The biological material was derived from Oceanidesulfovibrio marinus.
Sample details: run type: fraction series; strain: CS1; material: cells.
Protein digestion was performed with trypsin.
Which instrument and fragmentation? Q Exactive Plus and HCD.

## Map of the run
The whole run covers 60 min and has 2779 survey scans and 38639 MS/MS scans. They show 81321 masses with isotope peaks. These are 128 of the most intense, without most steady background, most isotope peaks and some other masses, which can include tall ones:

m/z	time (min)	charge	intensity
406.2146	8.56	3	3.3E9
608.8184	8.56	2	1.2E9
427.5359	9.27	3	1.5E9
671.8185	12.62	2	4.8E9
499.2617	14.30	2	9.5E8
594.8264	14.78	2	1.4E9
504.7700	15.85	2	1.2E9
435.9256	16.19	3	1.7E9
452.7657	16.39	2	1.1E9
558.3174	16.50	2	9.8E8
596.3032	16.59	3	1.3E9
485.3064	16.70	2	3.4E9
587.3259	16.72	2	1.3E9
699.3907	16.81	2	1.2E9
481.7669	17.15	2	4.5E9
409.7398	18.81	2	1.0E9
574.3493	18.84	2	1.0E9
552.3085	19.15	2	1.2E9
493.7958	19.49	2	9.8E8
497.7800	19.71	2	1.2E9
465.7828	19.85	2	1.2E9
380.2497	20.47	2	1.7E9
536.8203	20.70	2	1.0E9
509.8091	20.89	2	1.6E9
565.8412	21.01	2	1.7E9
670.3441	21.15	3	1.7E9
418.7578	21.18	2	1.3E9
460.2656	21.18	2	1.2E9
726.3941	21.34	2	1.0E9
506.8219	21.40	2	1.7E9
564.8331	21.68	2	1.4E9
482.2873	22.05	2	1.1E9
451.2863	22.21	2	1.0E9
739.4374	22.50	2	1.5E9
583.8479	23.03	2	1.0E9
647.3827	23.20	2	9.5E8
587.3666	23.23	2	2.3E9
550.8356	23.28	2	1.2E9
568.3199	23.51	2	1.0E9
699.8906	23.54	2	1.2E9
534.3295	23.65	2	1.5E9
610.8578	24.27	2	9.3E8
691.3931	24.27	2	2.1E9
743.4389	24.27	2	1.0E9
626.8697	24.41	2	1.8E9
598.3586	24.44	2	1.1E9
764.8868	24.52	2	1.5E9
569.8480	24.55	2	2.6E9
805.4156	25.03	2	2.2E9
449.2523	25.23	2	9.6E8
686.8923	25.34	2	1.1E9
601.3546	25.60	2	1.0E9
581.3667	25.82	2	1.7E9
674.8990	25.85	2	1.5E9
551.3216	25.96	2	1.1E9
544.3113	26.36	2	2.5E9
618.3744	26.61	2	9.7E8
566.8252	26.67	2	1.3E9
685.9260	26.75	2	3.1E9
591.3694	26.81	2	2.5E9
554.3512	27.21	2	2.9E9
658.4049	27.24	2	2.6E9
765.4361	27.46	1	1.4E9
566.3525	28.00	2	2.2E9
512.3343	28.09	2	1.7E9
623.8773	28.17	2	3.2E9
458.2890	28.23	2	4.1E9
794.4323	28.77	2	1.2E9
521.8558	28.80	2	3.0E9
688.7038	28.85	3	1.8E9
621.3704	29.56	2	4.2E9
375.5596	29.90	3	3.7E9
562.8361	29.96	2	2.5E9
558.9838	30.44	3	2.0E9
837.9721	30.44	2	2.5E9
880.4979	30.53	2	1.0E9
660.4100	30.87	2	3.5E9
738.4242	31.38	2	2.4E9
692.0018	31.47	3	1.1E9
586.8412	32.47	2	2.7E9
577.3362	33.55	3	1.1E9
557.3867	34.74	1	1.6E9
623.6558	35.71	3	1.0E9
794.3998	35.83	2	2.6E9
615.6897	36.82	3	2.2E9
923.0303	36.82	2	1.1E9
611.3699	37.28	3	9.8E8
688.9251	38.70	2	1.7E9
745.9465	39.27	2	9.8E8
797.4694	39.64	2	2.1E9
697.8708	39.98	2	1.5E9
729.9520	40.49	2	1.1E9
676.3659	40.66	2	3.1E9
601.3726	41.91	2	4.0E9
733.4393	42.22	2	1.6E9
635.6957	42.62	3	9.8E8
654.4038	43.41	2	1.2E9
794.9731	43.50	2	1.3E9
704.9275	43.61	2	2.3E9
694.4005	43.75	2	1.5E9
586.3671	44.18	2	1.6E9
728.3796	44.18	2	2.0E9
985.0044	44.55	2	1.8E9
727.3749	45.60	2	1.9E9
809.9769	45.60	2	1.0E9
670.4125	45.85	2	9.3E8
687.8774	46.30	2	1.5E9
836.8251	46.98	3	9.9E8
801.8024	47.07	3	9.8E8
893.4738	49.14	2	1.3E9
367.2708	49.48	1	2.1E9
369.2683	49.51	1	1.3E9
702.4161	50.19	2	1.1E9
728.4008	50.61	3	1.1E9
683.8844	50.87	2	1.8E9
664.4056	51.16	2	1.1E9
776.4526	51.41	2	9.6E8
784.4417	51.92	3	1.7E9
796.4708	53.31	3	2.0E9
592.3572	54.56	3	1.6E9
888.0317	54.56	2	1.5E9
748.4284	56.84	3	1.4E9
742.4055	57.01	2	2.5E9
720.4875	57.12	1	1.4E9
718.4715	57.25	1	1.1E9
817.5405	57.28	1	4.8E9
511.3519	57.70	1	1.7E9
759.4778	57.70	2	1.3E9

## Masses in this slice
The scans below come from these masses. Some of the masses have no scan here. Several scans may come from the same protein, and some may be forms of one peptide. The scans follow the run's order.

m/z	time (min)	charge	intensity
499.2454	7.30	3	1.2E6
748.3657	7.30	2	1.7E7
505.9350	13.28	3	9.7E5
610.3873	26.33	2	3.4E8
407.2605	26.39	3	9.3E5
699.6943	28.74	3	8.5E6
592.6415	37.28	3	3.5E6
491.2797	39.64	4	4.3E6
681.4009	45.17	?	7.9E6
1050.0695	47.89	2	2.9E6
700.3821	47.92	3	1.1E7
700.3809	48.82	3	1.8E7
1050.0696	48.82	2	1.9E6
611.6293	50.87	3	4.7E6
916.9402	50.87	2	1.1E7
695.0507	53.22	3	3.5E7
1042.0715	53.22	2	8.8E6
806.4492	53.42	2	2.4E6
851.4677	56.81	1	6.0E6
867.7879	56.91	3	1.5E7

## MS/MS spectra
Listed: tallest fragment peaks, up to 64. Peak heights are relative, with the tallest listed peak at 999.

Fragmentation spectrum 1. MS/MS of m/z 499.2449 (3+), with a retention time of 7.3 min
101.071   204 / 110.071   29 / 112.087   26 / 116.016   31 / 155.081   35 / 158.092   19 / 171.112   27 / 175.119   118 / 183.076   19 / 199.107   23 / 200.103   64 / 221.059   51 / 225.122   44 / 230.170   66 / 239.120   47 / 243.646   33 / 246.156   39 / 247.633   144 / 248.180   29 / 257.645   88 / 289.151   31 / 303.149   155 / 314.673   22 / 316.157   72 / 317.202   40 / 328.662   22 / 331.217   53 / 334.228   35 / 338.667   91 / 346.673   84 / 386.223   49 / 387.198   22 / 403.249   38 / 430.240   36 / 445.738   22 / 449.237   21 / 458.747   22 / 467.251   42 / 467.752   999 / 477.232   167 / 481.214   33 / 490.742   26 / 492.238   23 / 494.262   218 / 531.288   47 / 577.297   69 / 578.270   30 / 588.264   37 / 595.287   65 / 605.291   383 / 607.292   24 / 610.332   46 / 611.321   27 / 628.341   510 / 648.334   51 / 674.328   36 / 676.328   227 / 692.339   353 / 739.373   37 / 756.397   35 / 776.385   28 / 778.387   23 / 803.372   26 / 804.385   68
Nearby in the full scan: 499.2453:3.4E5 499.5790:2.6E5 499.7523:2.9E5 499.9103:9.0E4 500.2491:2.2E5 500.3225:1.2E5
Call: (tmt)-SC(cam)QAQPTTM(ox)AR (99%)
Fragment annotation: 101.071 is immonium Q, 112.087 is immonium R-NH3, 158.092 is y1-NH3, 175.119 is y1, 230.170 is tag ion, 246.156 is y2, 314.673 is y6-CH4SO 2+, 317.202 is b1, 346.673 is y6 2+, 430.240 is y4-CH4SO, 449.237 is a2, 477.232 is b2, 531.288 is y5-CH4SO, 577.297 is a3, 588.264 is b3-NH3, 595.287 is y5, 605.291 is b3, 628.341 is y6-CH4SO, 648.334 is a4, 674.328 is y6-H2O, 676.328 is b4, 692.339 is y6, 756.397 is y7-CH4SO, 803.372 is y7-NH3, 804.385 is b5

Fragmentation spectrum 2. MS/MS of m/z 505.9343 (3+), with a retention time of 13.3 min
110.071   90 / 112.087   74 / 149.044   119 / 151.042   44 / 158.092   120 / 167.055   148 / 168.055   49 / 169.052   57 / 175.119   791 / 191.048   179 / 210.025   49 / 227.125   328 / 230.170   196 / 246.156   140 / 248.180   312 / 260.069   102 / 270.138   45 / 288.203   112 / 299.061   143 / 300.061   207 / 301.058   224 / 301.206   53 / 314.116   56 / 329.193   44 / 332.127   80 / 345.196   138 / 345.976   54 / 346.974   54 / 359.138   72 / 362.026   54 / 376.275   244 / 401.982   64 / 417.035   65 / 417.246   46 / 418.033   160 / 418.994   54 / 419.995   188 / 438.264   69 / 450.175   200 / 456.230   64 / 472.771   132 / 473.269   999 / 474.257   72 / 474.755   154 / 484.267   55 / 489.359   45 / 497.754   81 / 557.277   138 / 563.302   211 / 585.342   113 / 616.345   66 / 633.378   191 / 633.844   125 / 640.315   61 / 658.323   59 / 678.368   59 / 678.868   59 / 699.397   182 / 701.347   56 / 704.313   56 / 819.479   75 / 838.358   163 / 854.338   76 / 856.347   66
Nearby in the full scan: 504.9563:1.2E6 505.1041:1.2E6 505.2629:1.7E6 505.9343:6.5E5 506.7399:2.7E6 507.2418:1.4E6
Call: (tmt)-LANGNIM(ox)TGSHR (90%)
Fragment annotation: 110.071 is immonium H, 112.087 is immonium R-NH3, 158.092 is y1-NH3, 175.119 is y1, 230.170 is tag ion, 270.138 is y5-H2O 2+, 456.230 is y4, 557.277 is y5, 640.315 is y6-CH4SO, 699.397 is b5, 704.313 is y6

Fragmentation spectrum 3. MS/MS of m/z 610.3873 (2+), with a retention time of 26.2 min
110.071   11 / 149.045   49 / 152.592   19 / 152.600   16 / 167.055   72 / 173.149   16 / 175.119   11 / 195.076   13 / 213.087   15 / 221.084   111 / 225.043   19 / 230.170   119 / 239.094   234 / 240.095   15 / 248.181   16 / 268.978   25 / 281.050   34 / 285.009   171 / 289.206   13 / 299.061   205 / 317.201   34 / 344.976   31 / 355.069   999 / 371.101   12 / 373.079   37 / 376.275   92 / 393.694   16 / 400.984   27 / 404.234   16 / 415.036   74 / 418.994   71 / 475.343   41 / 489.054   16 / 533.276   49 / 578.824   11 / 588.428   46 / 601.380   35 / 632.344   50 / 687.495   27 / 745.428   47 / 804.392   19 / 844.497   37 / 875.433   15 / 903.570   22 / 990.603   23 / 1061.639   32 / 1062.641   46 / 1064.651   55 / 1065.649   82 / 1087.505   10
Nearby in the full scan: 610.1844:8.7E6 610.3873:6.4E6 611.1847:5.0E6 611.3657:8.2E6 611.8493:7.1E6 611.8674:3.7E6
Call: (tmt)-SSEVLVK(tmt) (99%)
Fragment annotation: 230.170 is tag ion, 289.206 is a1, 317.201 is b1, 376.275 is y1, 404.234 is b2, 475.343 is y2, 533.276 is b3, 588.428 is y3, 601.380 is precursor-H2O 2+, 632.344 is b4, 687.495 is y4, 745.428 is b5, 844.497 is b6, 903.570 is y6

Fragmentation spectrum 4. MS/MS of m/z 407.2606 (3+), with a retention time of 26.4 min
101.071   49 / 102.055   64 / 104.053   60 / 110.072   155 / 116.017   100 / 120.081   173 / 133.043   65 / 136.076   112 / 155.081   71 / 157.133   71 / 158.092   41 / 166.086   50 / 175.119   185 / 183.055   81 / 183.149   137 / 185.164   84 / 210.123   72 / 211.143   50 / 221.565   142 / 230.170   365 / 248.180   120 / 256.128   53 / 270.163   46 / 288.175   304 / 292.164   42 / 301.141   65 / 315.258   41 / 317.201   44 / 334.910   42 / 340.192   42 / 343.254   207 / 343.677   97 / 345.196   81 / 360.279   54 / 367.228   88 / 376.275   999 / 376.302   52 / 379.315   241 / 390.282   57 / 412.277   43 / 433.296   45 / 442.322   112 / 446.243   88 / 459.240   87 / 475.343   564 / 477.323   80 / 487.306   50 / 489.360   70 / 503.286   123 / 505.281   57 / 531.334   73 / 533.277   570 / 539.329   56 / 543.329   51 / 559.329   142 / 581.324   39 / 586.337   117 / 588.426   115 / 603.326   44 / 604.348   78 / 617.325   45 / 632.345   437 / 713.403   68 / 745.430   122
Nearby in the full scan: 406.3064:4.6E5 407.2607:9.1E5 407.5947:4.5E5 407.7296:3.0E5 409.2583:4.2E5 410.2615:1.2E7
The same neutral mass as scan 3, at another charge and at about the same time. The peaks in common include that scan's b1, b3, b4, b5, y1, y2 and y3.
Call: (tmt)-SSEVLVK(tmt) (95%)
Fragment annotation: 102.055 is immonium E, 230.170 is tag ion, 317.201 is b1, 376.275 is y1, 475.343 is y2, 505.281 is a3, 533.277 is b3, 588.426 is y3, 604.348 is a4, 632.345 is b4, 745.430 is b5

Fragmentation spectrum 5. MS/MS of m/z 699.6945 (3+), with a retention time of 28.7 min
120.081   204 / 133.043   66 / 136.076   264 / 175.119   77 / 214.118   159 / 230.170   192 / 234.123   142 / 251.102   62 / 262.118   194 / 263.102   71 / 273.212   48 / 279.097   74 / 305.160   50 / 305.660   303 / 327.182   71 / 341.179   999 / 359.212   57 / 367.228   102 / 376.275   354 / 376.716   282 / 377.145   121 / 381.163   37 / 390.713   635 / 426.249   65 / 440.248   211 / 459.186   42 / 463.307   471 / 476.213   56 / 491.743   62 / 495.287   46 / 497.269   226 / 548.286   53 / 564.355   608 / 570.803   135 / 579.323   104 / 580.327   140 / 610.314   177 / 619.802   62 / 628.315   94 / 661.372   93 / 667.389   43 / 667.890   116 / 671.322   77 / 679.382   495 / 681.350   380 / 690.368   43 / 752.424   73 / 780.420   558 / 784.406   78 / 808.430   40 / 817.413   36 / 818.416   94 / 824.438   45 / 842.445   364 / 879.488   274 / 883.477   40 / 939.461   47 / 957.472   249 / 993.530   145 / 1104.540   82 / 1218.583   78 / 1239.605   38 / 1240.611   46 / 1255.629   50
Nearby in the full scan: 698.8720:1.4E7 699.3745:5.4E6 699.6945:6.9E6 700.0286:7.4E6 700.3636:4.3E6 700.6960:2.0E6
Call: (tmt)-HQDAVVNFDYDTSK(tmt) (99%)
Fragment annotation: 120.081 is immonium F, 136.076 is immonium Y, 214.118 is int VN, 230.170 is tag ion, 234.123 is int NF-CO, 251.102 is int DY-CO, 262.118 is int NF, 263.102 is int FD, 279.097 is int DY, 305.660 is b3 2+, 341.179 is b4 2+, 367.228 is b1, 376.275 is y1, 377.145 is int NFD, 390.713 is b5 2+, 440.248 is b6 2+, 463.307 is y2, 476.213 is int VNFD, 495.287 is b2, 497.269 is b7 2+, 564.355 is y3, 570.803 is b8 2+, 610.314 is b3, 619.802 is b9-NH3 2+, 628.315 is b9 2+, 661.372 is y4-H2O, 679.382 is y4, 681.350 is b4, 752.424 is a5, 780.420 is b5, 824.438 is y5-H2O, 842.445 is y5, 879.488 is b6, 939.461 is y6-H2O, 957.472 is y6, 993.530 is b7, 1104.540 is y7, 1218.583 is y8, 1255.629 is b9

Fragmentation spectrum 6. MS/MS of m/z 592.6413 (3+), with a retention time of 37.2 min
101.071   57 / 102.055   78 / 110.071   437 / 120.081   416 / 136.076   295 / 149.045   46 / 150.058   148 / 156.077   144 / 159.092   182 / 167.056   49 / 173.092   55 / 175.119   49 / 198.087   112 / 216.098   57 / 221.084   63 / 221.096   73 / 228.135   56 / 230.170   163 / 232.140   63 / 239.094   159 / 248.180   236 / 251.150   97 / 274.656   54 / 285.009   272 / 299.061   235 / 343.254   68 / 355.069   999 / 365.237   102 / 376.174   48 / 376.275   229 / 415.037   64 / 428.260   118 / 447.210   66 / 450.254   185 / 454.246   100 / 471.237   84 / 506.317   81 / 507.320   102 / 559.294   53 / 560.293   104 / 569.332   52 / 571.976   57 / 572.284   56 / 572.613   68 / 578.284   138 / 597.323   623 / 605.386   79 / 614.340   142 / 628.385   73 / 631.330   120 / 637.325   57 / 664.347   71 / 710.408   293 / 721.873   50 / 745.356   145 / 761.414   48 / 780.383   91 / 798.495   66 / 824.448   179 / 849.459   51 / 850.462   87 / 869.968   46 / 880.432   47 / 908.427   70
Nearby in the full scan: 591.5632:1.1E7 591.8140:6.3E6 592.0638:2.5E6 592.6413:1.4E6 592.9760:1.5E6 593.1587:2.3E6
Call: (tmt)-GYFLNTAATHHLAM (99%)
Fragment annotation: 110.071 is immonium H, 120.081 is immonium F, 136.076 is immonium Y, 150.058 is y1, 221.096 is y2, 230.170 is tag ion, 376.174 is int THH, 447.210 is int ATHH, 450.254 is b2, 471.237 is y4, 569.332 is a3, 597.323 is b3, 710.408 is b4, 721.873 is b11 2+, 780.383 is y7, 824.448 is b5

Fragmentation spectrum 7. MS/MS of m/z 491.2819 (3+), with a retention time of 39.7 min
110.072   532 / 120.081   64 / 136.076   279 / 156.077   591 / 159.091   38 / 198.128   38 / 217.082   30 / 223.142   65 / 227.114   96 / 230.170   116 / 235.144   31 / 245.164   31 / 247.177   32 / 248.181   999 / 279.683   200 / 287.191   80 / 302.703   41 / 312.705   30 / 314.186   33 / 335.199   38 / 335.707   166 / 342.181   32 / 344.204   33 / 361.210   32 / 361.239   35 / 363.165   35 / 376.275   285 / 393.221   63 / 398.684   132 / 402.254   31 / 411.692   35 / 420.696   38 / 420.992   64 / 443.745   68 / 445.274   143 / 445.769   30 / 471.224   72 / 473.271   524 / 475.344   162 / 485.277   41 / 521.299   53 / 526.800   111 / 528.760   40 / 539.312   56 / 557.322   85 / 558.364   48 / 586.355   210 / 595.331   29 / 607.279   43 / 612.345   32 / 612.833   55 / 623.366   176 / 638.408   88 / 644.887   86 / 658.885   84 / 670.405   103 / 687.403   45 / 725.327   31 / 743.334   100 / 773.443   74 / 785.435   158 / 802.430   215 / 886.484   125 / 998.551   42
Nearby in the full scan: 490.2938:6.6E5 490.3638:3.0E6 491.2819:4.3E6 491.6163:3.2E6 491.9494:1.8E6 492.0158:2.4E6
Call: no confident match

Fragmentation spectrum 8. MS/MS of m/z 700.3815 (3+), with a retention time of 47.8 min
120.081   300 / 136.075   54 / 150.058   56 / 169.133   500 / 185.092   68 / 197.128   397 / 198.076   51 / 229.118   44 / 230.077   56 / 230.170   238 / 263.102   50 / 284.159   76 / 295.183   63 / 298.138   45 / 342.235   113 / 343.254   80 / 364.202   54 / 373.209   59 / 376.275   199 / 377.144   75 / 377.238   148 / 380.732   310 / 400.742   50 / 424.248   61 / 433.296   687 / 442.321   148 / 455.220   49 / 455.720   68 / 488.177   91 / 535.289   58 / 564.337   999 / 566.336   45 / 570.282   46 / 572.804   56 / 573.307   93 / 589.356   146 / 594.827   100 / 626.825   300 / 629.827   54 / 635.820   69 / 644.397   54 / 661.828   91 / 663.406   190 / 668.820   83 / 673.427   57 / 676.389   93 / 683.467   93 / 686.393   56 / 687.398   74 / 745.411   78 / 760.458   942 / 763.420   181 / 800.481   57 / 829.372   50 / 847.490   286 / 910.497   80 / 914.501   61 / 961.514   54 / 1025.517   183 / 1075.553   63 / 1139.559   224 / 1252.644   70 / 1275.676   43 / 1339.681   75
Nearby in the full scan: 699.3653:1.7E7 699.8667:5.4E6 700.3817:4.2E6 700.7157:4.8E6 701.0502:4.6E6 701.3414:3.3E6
Call: (tmt)-IVM(ox)SSFDNLSPVMGK(tmt) (99%)
Fragment annotation: 120.081 is immonium F, 169.133 is int PV-CO, 185.092 is int SP, 197.128 is int PV, 230.077 is int DN, 230.170 is tag ion, 263.102 is int FD, 284.159 is int SPV, 343.254 is b1, 376.275 is y1, 377.144 is int FDN, 380.732 is y5 2+, 424.248 is y6 2+, 433.296 is y2, 442.321 is b2, 564.337 is y3, 589.356 is b3, 663.406 is y4, 676.389 is b4, 745.411 is b5-H2O, 760.458 is y5, 763.420 is b5, 847.490 is y6, 910.497 is b6, 961.514 is b7-CH4SO, 1025.517 is b7, 1075.553 is b8-CH4SO, 1139.559 is b8, 1252.644 is b9, 1275.676 is b10-CH4SO, 1339.681 is b10

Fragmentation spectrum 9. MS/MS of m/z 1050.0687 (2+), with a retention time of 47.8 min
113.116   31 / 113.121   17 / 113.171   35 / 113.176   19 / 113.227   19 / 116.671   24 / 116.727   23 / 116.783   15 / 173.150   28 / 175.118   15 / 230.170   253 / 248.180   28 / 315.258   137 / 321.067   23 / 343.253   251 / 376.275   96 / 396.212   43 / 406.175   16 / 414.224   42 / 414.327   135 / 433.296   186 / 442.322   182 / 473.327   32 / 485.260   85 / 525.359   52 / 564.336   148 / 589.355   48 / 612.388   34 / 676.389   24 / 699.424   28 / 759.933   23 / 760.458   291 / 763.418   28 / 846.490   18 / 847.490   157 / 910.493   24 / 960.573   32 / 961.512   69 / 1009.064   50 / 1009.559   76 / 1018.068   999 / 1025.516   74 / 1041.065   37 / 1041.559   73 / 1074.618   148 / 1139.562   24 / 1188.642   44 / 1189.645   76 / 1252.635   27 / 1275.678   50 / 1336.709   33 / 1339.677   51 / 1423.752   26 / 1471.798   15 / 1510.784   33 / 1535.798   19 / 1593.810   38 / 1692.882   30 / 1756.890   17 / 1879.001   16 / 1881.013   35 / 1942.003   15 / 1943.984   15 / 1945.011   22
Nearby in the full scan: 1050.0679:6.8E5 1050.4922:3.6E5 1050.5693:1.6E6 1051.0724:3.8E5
Same neutral mass as scan 8, at another charge and at about the same time. Shared peaks include that scan's b8, b9, b10, y1, y2, y3, y5 and y6.
Call: (tmt)-IVM(ox)SSFDNLSPVMGK(tmt) (99%)
Fragment annotation: 230.170 is tag ion, 315.258 is a1, 343.253 is b1, 376.275 is y1, 414.327 is a2, 433.296 is y2, 442.322 is b2, 525.359 is b3-CH4SO, 564.336 is y3, 589.355 is b3, 612.388 is b4-CH4SO, 676.389 is b4, 699.424 is b5-CH4SO, 760.458 is y5, 763.418 is b5, 846.490 is b6-CH4SO, 847.490 is y6, 910.493 is b6, 960.573 is y7, 961.512 is b7-CH4SO, 1018.068 is precursor-CH4SO 2+, 1025.516 is b7, 1041.065 is precursor-H2O 2+, 1041.559 is precursor-NH3 2+, 1074.618 is y8, 1139.562 is b8, 1188.642 is b9-CH4SO, 1189.645 is y9, 1252.635 is b9, 1275.678 is b10-CH4SO, 1336.709 is y10, 1339.677 is b10, 1423.752 is y11, 1471.798 is b12-CH4SO, 1510.784 is y12, 1535.798 is b12, 1593.810 is y13-CH4SO, 1692.882 is y14-CH4SO, 1756.890 is y14

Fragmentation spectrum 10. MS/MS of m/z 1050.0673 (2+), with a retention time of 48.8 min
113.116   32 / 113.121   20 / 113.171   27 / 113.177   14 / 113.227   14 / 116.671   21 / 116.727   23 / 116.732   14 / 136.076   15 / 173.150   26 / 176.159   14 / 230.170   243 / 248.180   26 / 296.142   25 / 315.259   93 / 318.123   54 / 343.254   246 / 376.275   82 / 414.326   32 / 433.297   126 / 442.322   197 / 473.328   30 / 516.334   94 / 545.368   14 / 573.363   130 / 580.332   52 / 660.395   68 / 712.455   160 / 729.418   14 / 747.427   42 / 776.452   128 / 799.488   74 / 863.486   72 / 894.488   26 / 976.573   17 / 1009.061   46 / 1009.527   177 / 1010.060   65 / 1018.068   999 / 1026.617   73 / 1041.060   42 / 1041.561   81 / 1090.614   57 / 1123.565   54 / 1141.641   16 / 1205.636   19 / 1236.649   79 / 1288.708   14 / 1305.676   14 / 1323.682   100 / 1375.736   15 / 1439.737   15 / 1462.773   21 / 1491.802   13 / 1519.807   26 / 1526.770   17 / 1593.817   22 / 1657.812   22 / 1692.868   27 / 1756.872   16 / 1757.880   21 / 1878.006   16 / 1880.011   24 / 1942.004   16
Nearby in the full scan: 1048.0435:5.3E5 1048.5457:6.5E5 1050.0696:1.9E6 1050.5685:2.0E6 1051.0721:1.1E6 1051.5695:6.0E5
Same neutral mass as scan 8, at another charge. A modification may sit on another residue here, which would move the fragments between the two sites. Shared peaks include scan 8's b1, b2, y1 and y2.
Call: (tmt)-IVMSSFDNLSPVM(ox)GK(tmt) (99%)
Fragment annotation: 230.170 is tag ion, 315.259 is a1, 343.254 is b1, 376.275 is y1, 414.326 is a2, 433.297 is y2, 442.322 is b2, 516.334 is y3-CH4SO, 545.368 is a3, 573.363 is b3, 580.332 is y3, 660.395 is b4, 712.455 is y5-CH4SO, 729.418 is b5-H2O, 747.427 is b5, 776.452 is y5, 799.488 is y6-CH4SO, 863.486 is y6, 894.488 is b6, 976.573 is y7, 1009.527 is b7, 1018.068 is precursor-CH4SO 2+, 1026.617 is y8-CH4SO, 1041.060 is precursor-H2O 2+, 1041.561 is precursor-NH3 2+, 1090.614 is y8, 1123.565 is b8, 1141.641 is y9-CH4SO, 1205.636 is y9, 1236.649 is b9, 1288.708 is y10-CH4SO, 1305.676 is b10-H2O, 1323.682 is b10, 1375.736 is y11-CH4SO, 1439.737 is y11, 1462.773 is y12-CH4SO, 1491.802 is a12, 1519.807 is b12, 1526.770 is y12, 1593.817 is y13-CH4SO, 1657.812 is y13, 1756.872 is y14, 1757.880 is y14 isotope

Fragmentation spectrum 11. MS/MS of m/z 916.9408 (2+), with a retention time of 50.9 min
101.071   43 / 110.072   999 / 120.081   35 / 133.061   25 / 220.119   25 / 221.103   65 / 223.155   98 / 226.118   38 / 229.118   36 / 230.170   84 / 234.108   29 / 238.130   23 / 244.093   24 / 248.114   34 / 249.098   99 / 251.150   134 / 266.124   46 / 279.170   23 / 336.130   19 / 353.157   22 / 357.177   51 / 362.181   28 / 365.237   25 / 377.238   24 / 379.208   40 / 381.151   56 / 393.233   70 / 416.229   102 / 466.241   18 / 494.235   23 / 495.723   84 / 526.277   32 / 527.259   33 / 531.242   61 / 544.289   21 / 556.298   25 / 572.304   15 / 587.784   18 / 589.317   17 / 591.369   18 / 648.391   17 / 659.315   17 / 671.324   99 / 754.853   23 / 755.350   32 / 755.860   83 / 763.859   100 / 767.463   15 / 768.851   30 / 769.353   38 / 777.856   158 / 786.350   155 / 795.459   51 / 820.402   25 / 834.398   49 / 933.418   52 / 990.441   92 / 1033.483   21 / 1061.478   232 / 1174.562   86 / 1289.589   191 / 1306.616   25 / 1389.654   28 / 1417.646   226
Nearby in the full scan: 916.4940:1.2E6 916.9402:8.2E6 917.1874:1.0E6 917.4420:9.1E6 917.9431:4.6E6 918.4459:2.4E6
Call: (tmt)-YYDDFGAIDQHIF (99%)
Fragment annotation: 101.071 is immonium Q, 110.072 is immonium H, 120.081 is immonium F, 223.155 is int HI-CO, 229.118 is int ID, 230.170 is tag ion, 238.130 is int QH-CO, 244.093 is int DQ, 251.150 is int HI, 266.124 is int QH, 279.170 is y2, 357.177 is int IDQ, 365.237 is a1, 379.208 is int QHI, 381.151 is int DQH, 393.233 is b1, 416.229 is y3, 494.235 is int IDQH, 526.277 is y4-H2O, 527.259 is y4-NH3, 544.289 is y4, 556.298 is b2, 659.315 is y5, 671.324 is b3, 768.851 is b11-H2O 2+, 769.353 is b11-H2O 2+ isotope, 777.856 is b11 2+, 786.350 is b4, 834.398 is b12 2+, 933.418 is b5, 990.441 is b6, 1033.483 is a7, 1061.478 is b7, 1174.562 is b8, 1289.589 is b9, 1389.654 is a10, 1417.646 is b10

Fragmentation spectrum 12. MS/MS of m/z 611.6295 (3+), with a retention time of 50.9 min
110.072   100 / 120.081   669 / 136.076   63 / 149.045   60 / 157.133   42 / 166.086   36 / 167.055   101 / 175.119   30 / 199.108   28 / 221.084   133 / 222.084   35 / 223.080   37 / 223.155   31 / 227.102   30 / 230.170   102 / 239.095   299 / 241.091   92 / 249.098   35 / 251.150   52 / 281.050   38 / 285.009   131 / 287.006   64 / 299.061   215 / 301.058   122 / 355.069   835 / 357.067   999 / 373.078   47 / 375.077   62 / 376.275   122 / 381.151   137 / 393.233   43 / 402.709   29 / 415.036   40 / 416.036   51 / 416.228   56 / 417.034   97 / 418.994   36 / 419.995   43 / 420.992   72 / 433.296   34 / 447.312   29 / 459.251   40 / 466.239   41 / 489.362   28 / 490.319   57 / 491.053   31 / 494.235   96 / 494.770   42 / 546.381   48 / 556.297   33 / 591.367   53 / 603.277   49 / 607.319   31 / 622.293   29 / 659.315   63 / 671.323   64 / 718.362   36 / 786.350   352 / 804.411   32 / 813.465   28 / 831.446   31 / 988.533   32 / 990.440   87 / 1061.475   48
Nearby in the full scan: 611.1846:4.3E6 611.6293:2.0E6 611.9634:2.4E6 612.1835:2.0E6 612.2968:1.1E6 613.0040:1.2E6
Same neutral mass as scan 11, in a different charge state and at about the same time. Shared peaks include scan 11's b1, b2, b3, b4, b6, b7, y3 and y5.
Call: (tmt)-YYDDFGAIDQHIF (90%)
Fragment annotation: 110.072 is immonium H, 120.081 is immonium F, 136.076 is immonium Y, 166.086 is y1, 230.170 is tag ion, 381.151 is int DQH, 393.233 is b1, 416.228 is y3, 494.235 is int IDQH, 556.297 is b2, 659.315 is y5, 671.323 is b3, 786.350 is b4, 990.440 is b6, 1061.475 is b7

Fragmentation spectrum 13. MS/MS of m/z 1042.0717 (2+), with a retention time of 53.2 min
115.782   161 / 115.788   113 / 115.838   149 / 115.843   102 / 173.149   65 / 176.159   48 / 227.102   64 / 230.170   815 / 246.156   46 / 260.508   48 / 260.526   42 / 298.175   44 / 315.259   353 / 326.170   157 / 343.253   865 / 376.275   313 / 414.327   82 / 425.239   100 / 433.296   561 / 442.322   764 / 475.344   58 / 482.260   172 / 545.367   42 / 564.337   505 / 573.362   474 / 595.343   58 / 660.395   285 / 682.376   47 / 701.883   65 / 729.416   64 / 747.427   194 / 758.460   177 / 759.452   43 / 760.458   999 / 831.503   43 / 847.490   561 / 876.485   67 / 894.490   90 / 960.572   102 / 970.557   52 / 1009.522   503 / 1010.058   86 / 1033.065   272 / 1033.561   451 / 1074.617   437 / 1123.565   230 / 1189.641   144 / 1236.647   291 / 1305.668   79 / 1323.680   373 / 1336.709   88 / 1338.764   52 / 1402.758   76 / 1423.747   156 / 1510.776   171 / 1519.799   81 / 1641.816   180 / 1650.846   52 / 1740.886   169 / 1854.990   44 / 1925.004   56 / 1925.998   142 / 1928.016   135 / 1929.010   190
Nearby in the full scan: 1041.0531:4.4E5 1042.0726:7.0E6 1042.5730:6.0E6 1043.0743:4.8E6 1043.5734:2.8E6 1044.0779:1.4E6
Compared with scan 10, the neutral mass is about 15.99 Da lighter. The peaks in common include that scan's b6, b7, b8, b9, b10, b12, y1 and y2. Moved by the same mass: that scan's y3 to 564.337, y5 to 760.458, y6 to 847.490, y7 to 960.572, y8 to 1074.617.
Call: (tmt)-IVMSSFDNLSPVMGK(tmt) (99%)
Fragment annotation: 230.170 is tag ion, 298.175 is int LSP, 315.259 is a1, 343.253 is b1, 376.275 is y1, 414.327 is a2, 433.296 is y2, 442.322 is b2, 545.367 is a3, 564.337 is y3, 573.362 is b3, 660.395 is b4, 729.416 is b5-H2O, 747.427 is b5, 760.458 is y5, 847.490 is y6, 876.485 is b6-H2O, 894.490 is b6, 960.572 is y7, 1009.522 is b7, 1033.065 is precursor-H2O 2+, 1033.561 is precursor-NH3 2+, 1074.617 is y8, 1123.565 is b8, 1189.641 is y9, 1236.647 is b9, 1305.668 is b10-H2O, 1323.680 is b10, 1336.709 is y10, 1423.747 is y11, 1510.776 is y12, 1519.799 is b12, 1641.816 is y13, 1650.846 is b13, 1740.886 is y14

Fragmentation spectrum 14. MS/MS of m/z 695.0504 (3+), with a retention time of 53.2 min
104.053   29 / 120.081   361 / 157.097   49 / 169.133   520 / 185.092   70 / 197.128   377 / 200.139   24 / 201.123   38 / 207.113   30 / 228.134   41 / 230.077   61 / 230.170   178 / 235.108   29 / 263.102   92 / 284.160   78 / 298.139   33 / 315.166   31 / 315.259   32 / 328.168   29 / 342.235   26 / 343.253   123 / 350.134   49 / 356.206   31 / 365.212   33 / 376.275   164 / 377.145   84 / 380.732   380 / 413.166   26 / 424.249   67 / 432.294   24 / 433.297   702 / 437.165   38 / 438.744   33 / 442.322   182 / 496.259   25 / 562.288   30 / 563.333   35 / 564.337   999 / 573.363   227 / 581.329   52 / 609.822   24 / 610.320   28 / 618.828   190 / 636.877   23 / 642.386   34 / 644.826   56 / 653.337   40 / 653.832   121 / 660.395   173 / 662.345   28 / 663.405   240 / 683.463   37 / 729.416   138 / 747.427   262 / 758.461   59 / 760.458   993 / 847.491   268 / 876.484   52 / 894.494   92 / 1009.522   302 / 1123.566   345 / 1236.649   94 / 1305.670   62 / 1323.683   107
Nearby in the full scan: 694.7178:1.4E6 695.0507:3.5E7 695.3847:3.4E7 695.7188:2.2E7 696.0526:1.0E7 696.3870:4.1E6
Same neutral mass as scan 13, in a different charge state and at about the same time. Shared peaks include scan 13's b8, b9, b10, y1, y2, y3, y5 and y6.
Call: (tmt)-IVMSSFDNLSPVMGK(tmt) (99%)
Fragment annotation: 104.053 is immonium M, 120.081 is immonium F, 157.097 is int SP-CO, 169.133 is int PV-CO, 185.092 is int SP, 197.128 is int PV, 200.139 is int NL-CO, 201.123 is int LS, 207.113 is int SF-CO, 228.134 is int NL, 230.077 is int DN, 230.170 is tag ion, 235.108 is int SF, 263.102 is int FD, 284.160 is int SPV, 315.166 is int NLS, 315.259 is a1, 328.168 is int PVM, 343.253 is b1, 350.134 is int SFD, 376.275 is y1, 377.145 is int FDN, 380.732 is y5 2+, 424.249 is y6 2+, 433.297 is y2, 437.165 is int SSFD, 442.322 is b2, 564.337 is y3, 573.363 is b3, 642.386 is b4-H2O, 660.395 is b4, 663.405 is y4, 729.416 is b5-H2O, 747.427 is b5, 760.458 is y5, 847.491 is y6, 876.484 is b6-H2O, 894.494 is b6, 1009.522 is b7, 1123.566 is b8, 1236.649 is b9, 1305.670 is b10-H2O, 1323.683 is b10

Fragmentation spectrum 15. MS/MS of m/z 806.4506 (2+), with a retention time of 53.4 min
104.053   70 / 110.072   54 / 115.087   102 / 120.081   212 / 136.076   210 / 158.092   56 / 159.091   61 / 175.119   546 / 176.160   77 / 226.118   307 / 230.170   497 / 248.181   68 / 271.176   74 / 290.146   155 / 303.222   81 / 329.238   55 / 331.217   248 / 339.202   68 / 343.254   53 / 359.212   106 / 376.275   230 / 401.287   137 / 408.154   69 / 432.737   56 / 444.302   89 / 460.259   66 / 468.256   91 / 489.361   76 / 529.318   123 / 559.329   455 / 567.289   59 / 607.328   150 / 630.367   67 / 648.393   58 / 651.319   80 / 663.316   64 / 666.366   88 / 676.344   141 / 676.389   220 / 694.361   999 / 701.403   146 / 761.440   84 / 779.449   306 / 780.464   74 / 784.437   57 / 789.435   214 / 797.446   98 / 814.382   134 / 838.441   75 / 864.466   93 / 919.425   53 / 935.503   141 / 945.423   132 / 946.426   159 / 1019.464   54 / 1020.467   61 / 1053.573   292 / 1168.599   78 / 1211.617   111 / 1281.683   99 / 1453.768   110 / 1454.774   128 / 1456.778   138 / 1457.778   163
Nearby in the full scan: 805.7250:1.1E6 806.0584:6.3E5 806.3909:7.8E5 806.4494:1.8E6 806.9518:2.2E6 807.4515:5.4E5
Call: (tmt)-TLDAAYAFELIR (99%)
Fragment annotation: 120.081 is immonium F, 136.076 is immonium Y, 158.092 is y1-NH3, 175.119 is y1, 230.170 is tag ion, 271.176 is y2-NH3, 303.222 is a1, 331.217 is b1, 401.287 is y3, 444.302 is b2, 559.329 is b3, 630.367 is b4, 701.403 is b5, 797.446 is precursor-H2O 2+, 864.466 is b6, 935.503 is b7, 1053.573 is y9, 1168.599 is y10, 1211.617 is b9, 1281.683 is y11

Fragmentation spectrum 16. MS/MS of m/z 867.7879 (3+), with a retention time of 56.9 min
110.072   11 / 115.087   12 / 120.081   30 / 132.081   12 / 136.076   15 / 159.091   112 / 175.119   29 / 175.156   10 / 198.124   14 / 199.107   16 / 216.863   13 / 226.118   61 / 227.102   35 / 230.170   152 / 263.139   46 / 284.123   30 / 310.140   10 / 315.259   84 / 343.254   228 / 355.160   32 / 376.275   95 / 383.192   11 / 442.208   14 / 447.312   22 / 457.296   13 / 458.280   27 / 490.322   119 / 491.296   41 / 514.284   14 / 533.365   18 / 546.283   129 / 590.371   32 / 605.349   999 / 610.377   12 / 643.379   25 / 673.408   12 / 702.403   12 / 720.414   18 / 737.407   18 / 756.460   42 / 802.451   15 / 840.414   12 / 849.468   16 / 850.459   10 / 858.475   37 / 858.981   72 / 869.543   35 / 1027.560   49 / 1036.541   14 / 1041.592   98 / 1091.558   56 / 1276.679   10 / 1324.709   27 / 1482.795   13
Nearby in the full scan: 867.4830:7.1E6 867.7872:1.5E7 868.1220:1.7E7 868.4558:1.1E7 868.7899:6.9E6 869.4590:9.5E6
Call: (tmt)-LNWILGDPEGWPQEM(ox)VDK(tmt) (99%)
Fragment annotation: 159.091 is immonium W, 230.170 is tag ion, 284.123 is int PEG, 315.259 is a1, 343.254 is b1, 355.160 is int PQE, 376.275 is y1, 383.192 is int LGDP, 457.296 is b2, 514.284 is y7-CH4SO 2+, 546.283 is y7 2+, 590.371 is y3, 643.379 is b3, 673.408 is y4-CH4SO, 737.407 is y4, 756.460 is b4, 802.451 is y5-CH4SO, 869.543 is b5, 1027.560 is y7-CH4SO, 1041.592 is b7, 1091.558 is y7, 1324.709 is b10

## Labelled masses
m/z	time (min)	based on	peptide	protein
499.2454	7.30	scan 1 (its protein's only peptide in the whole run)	(tmt)-SC(cam)QAQPTTM(ox)AR	CSN3 of Bos taurus, a contaminant (rests on one peptide)
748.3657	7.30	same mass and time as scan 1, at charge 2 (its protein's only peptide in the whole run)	(tmt)-SC(cam)QAQPTTM(ox)AR	CSN3 of Bos taurus, a contaminant (rests on one peptide)
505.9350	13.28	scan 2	(tmt)-LANGNIM(ox)TGSHR	Aryl sulfotransferase (A0ABX6NJB9)
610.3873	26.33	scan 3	(tmt)-SSEVLVK(tmt)	Uncharacterized protein (A0ABX6NGD6)
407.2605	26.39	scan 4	(tmt)-SSEVLVK(tmt)	Uncharacterized protein (A0ABX6NGD6)
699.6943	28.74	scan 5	(tmt)-HQDAVVNFDYDTSK(tmt)	Aryl sulfotransferase (A0ABX6NJB9)
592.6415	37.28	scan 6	(tmt)-GYFLNTAATHHLAM	Aryl sulfotransferase (A0ABX6NJB9)
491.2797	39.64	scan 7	unknown	-
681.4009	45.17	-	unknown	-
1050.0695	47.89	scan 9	(tmt)-IVM(ox)SSFDNLSPVMGK(tmt)	Uncharacterized protein (A0ABX6NGD6)
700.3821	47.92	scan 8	(tmt)-IVM(ox)SSFDNLSPVMGK(tmt)	Uncharacterized protein (A0ABX6NGD6)
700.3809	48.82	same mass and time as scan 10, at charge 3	(tmt)-IVMSSFDNLSPVM(ox)GK(tmt)	Uncharacterized protein (A0ABX6NGD6)
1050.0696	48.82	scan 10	(tmt)-IVMSSFDNLSPVM(ox)GK(tmt)	Uncharacterized protein (A0ABX6NGD6)
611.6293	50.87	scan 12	(tmt)-YYDDFGAIDQHIF	Uncharacterized protein (A0ABX6NGD6)
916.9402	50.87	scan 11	(tmt)-YYDDFGAIDQHIF	Uncharacterized protein (A0ABX6NGD6)
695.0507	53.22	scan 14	(tmt)-IVMSSFDNLSPVMGK(tmt)	Uncharacterized protein (A0ABX6NGD6)
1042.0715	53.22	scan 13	(tmt)-IVMSSFDNLSPVMGK(tmt)	Uncharacterized protein (A0ABX6NGD6)
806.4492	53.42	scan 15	(tmt)-TLDAAYAFELIR	Uncharacterized protein (A0ABX6NGD6)
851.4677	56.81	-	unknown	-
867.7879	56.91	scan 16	(tmt)-LNWILGDPEGWPQEM(ox)VDK(tmt)	Aryl sulfotransferase (A0ABX6NJB9)

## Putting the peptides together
- Scans 2, 5, 6 and 16: 4 peptides of Aryl sulfotransferase (E8L03_13135, A0ABX6NJB9). These scans cover residues 178-189, 303-334 and 568-581 of its 626 residues.
- Scans 3, 4, 8, 9, 10, 11, 12, 13, 14 and 15: 4 peptides of Uncharacterized protein (E8L03_10545, A0ABX6NGD6). These scans cover residues 10-24, 37-43, 276-288 and 367-378 of its 387 residues.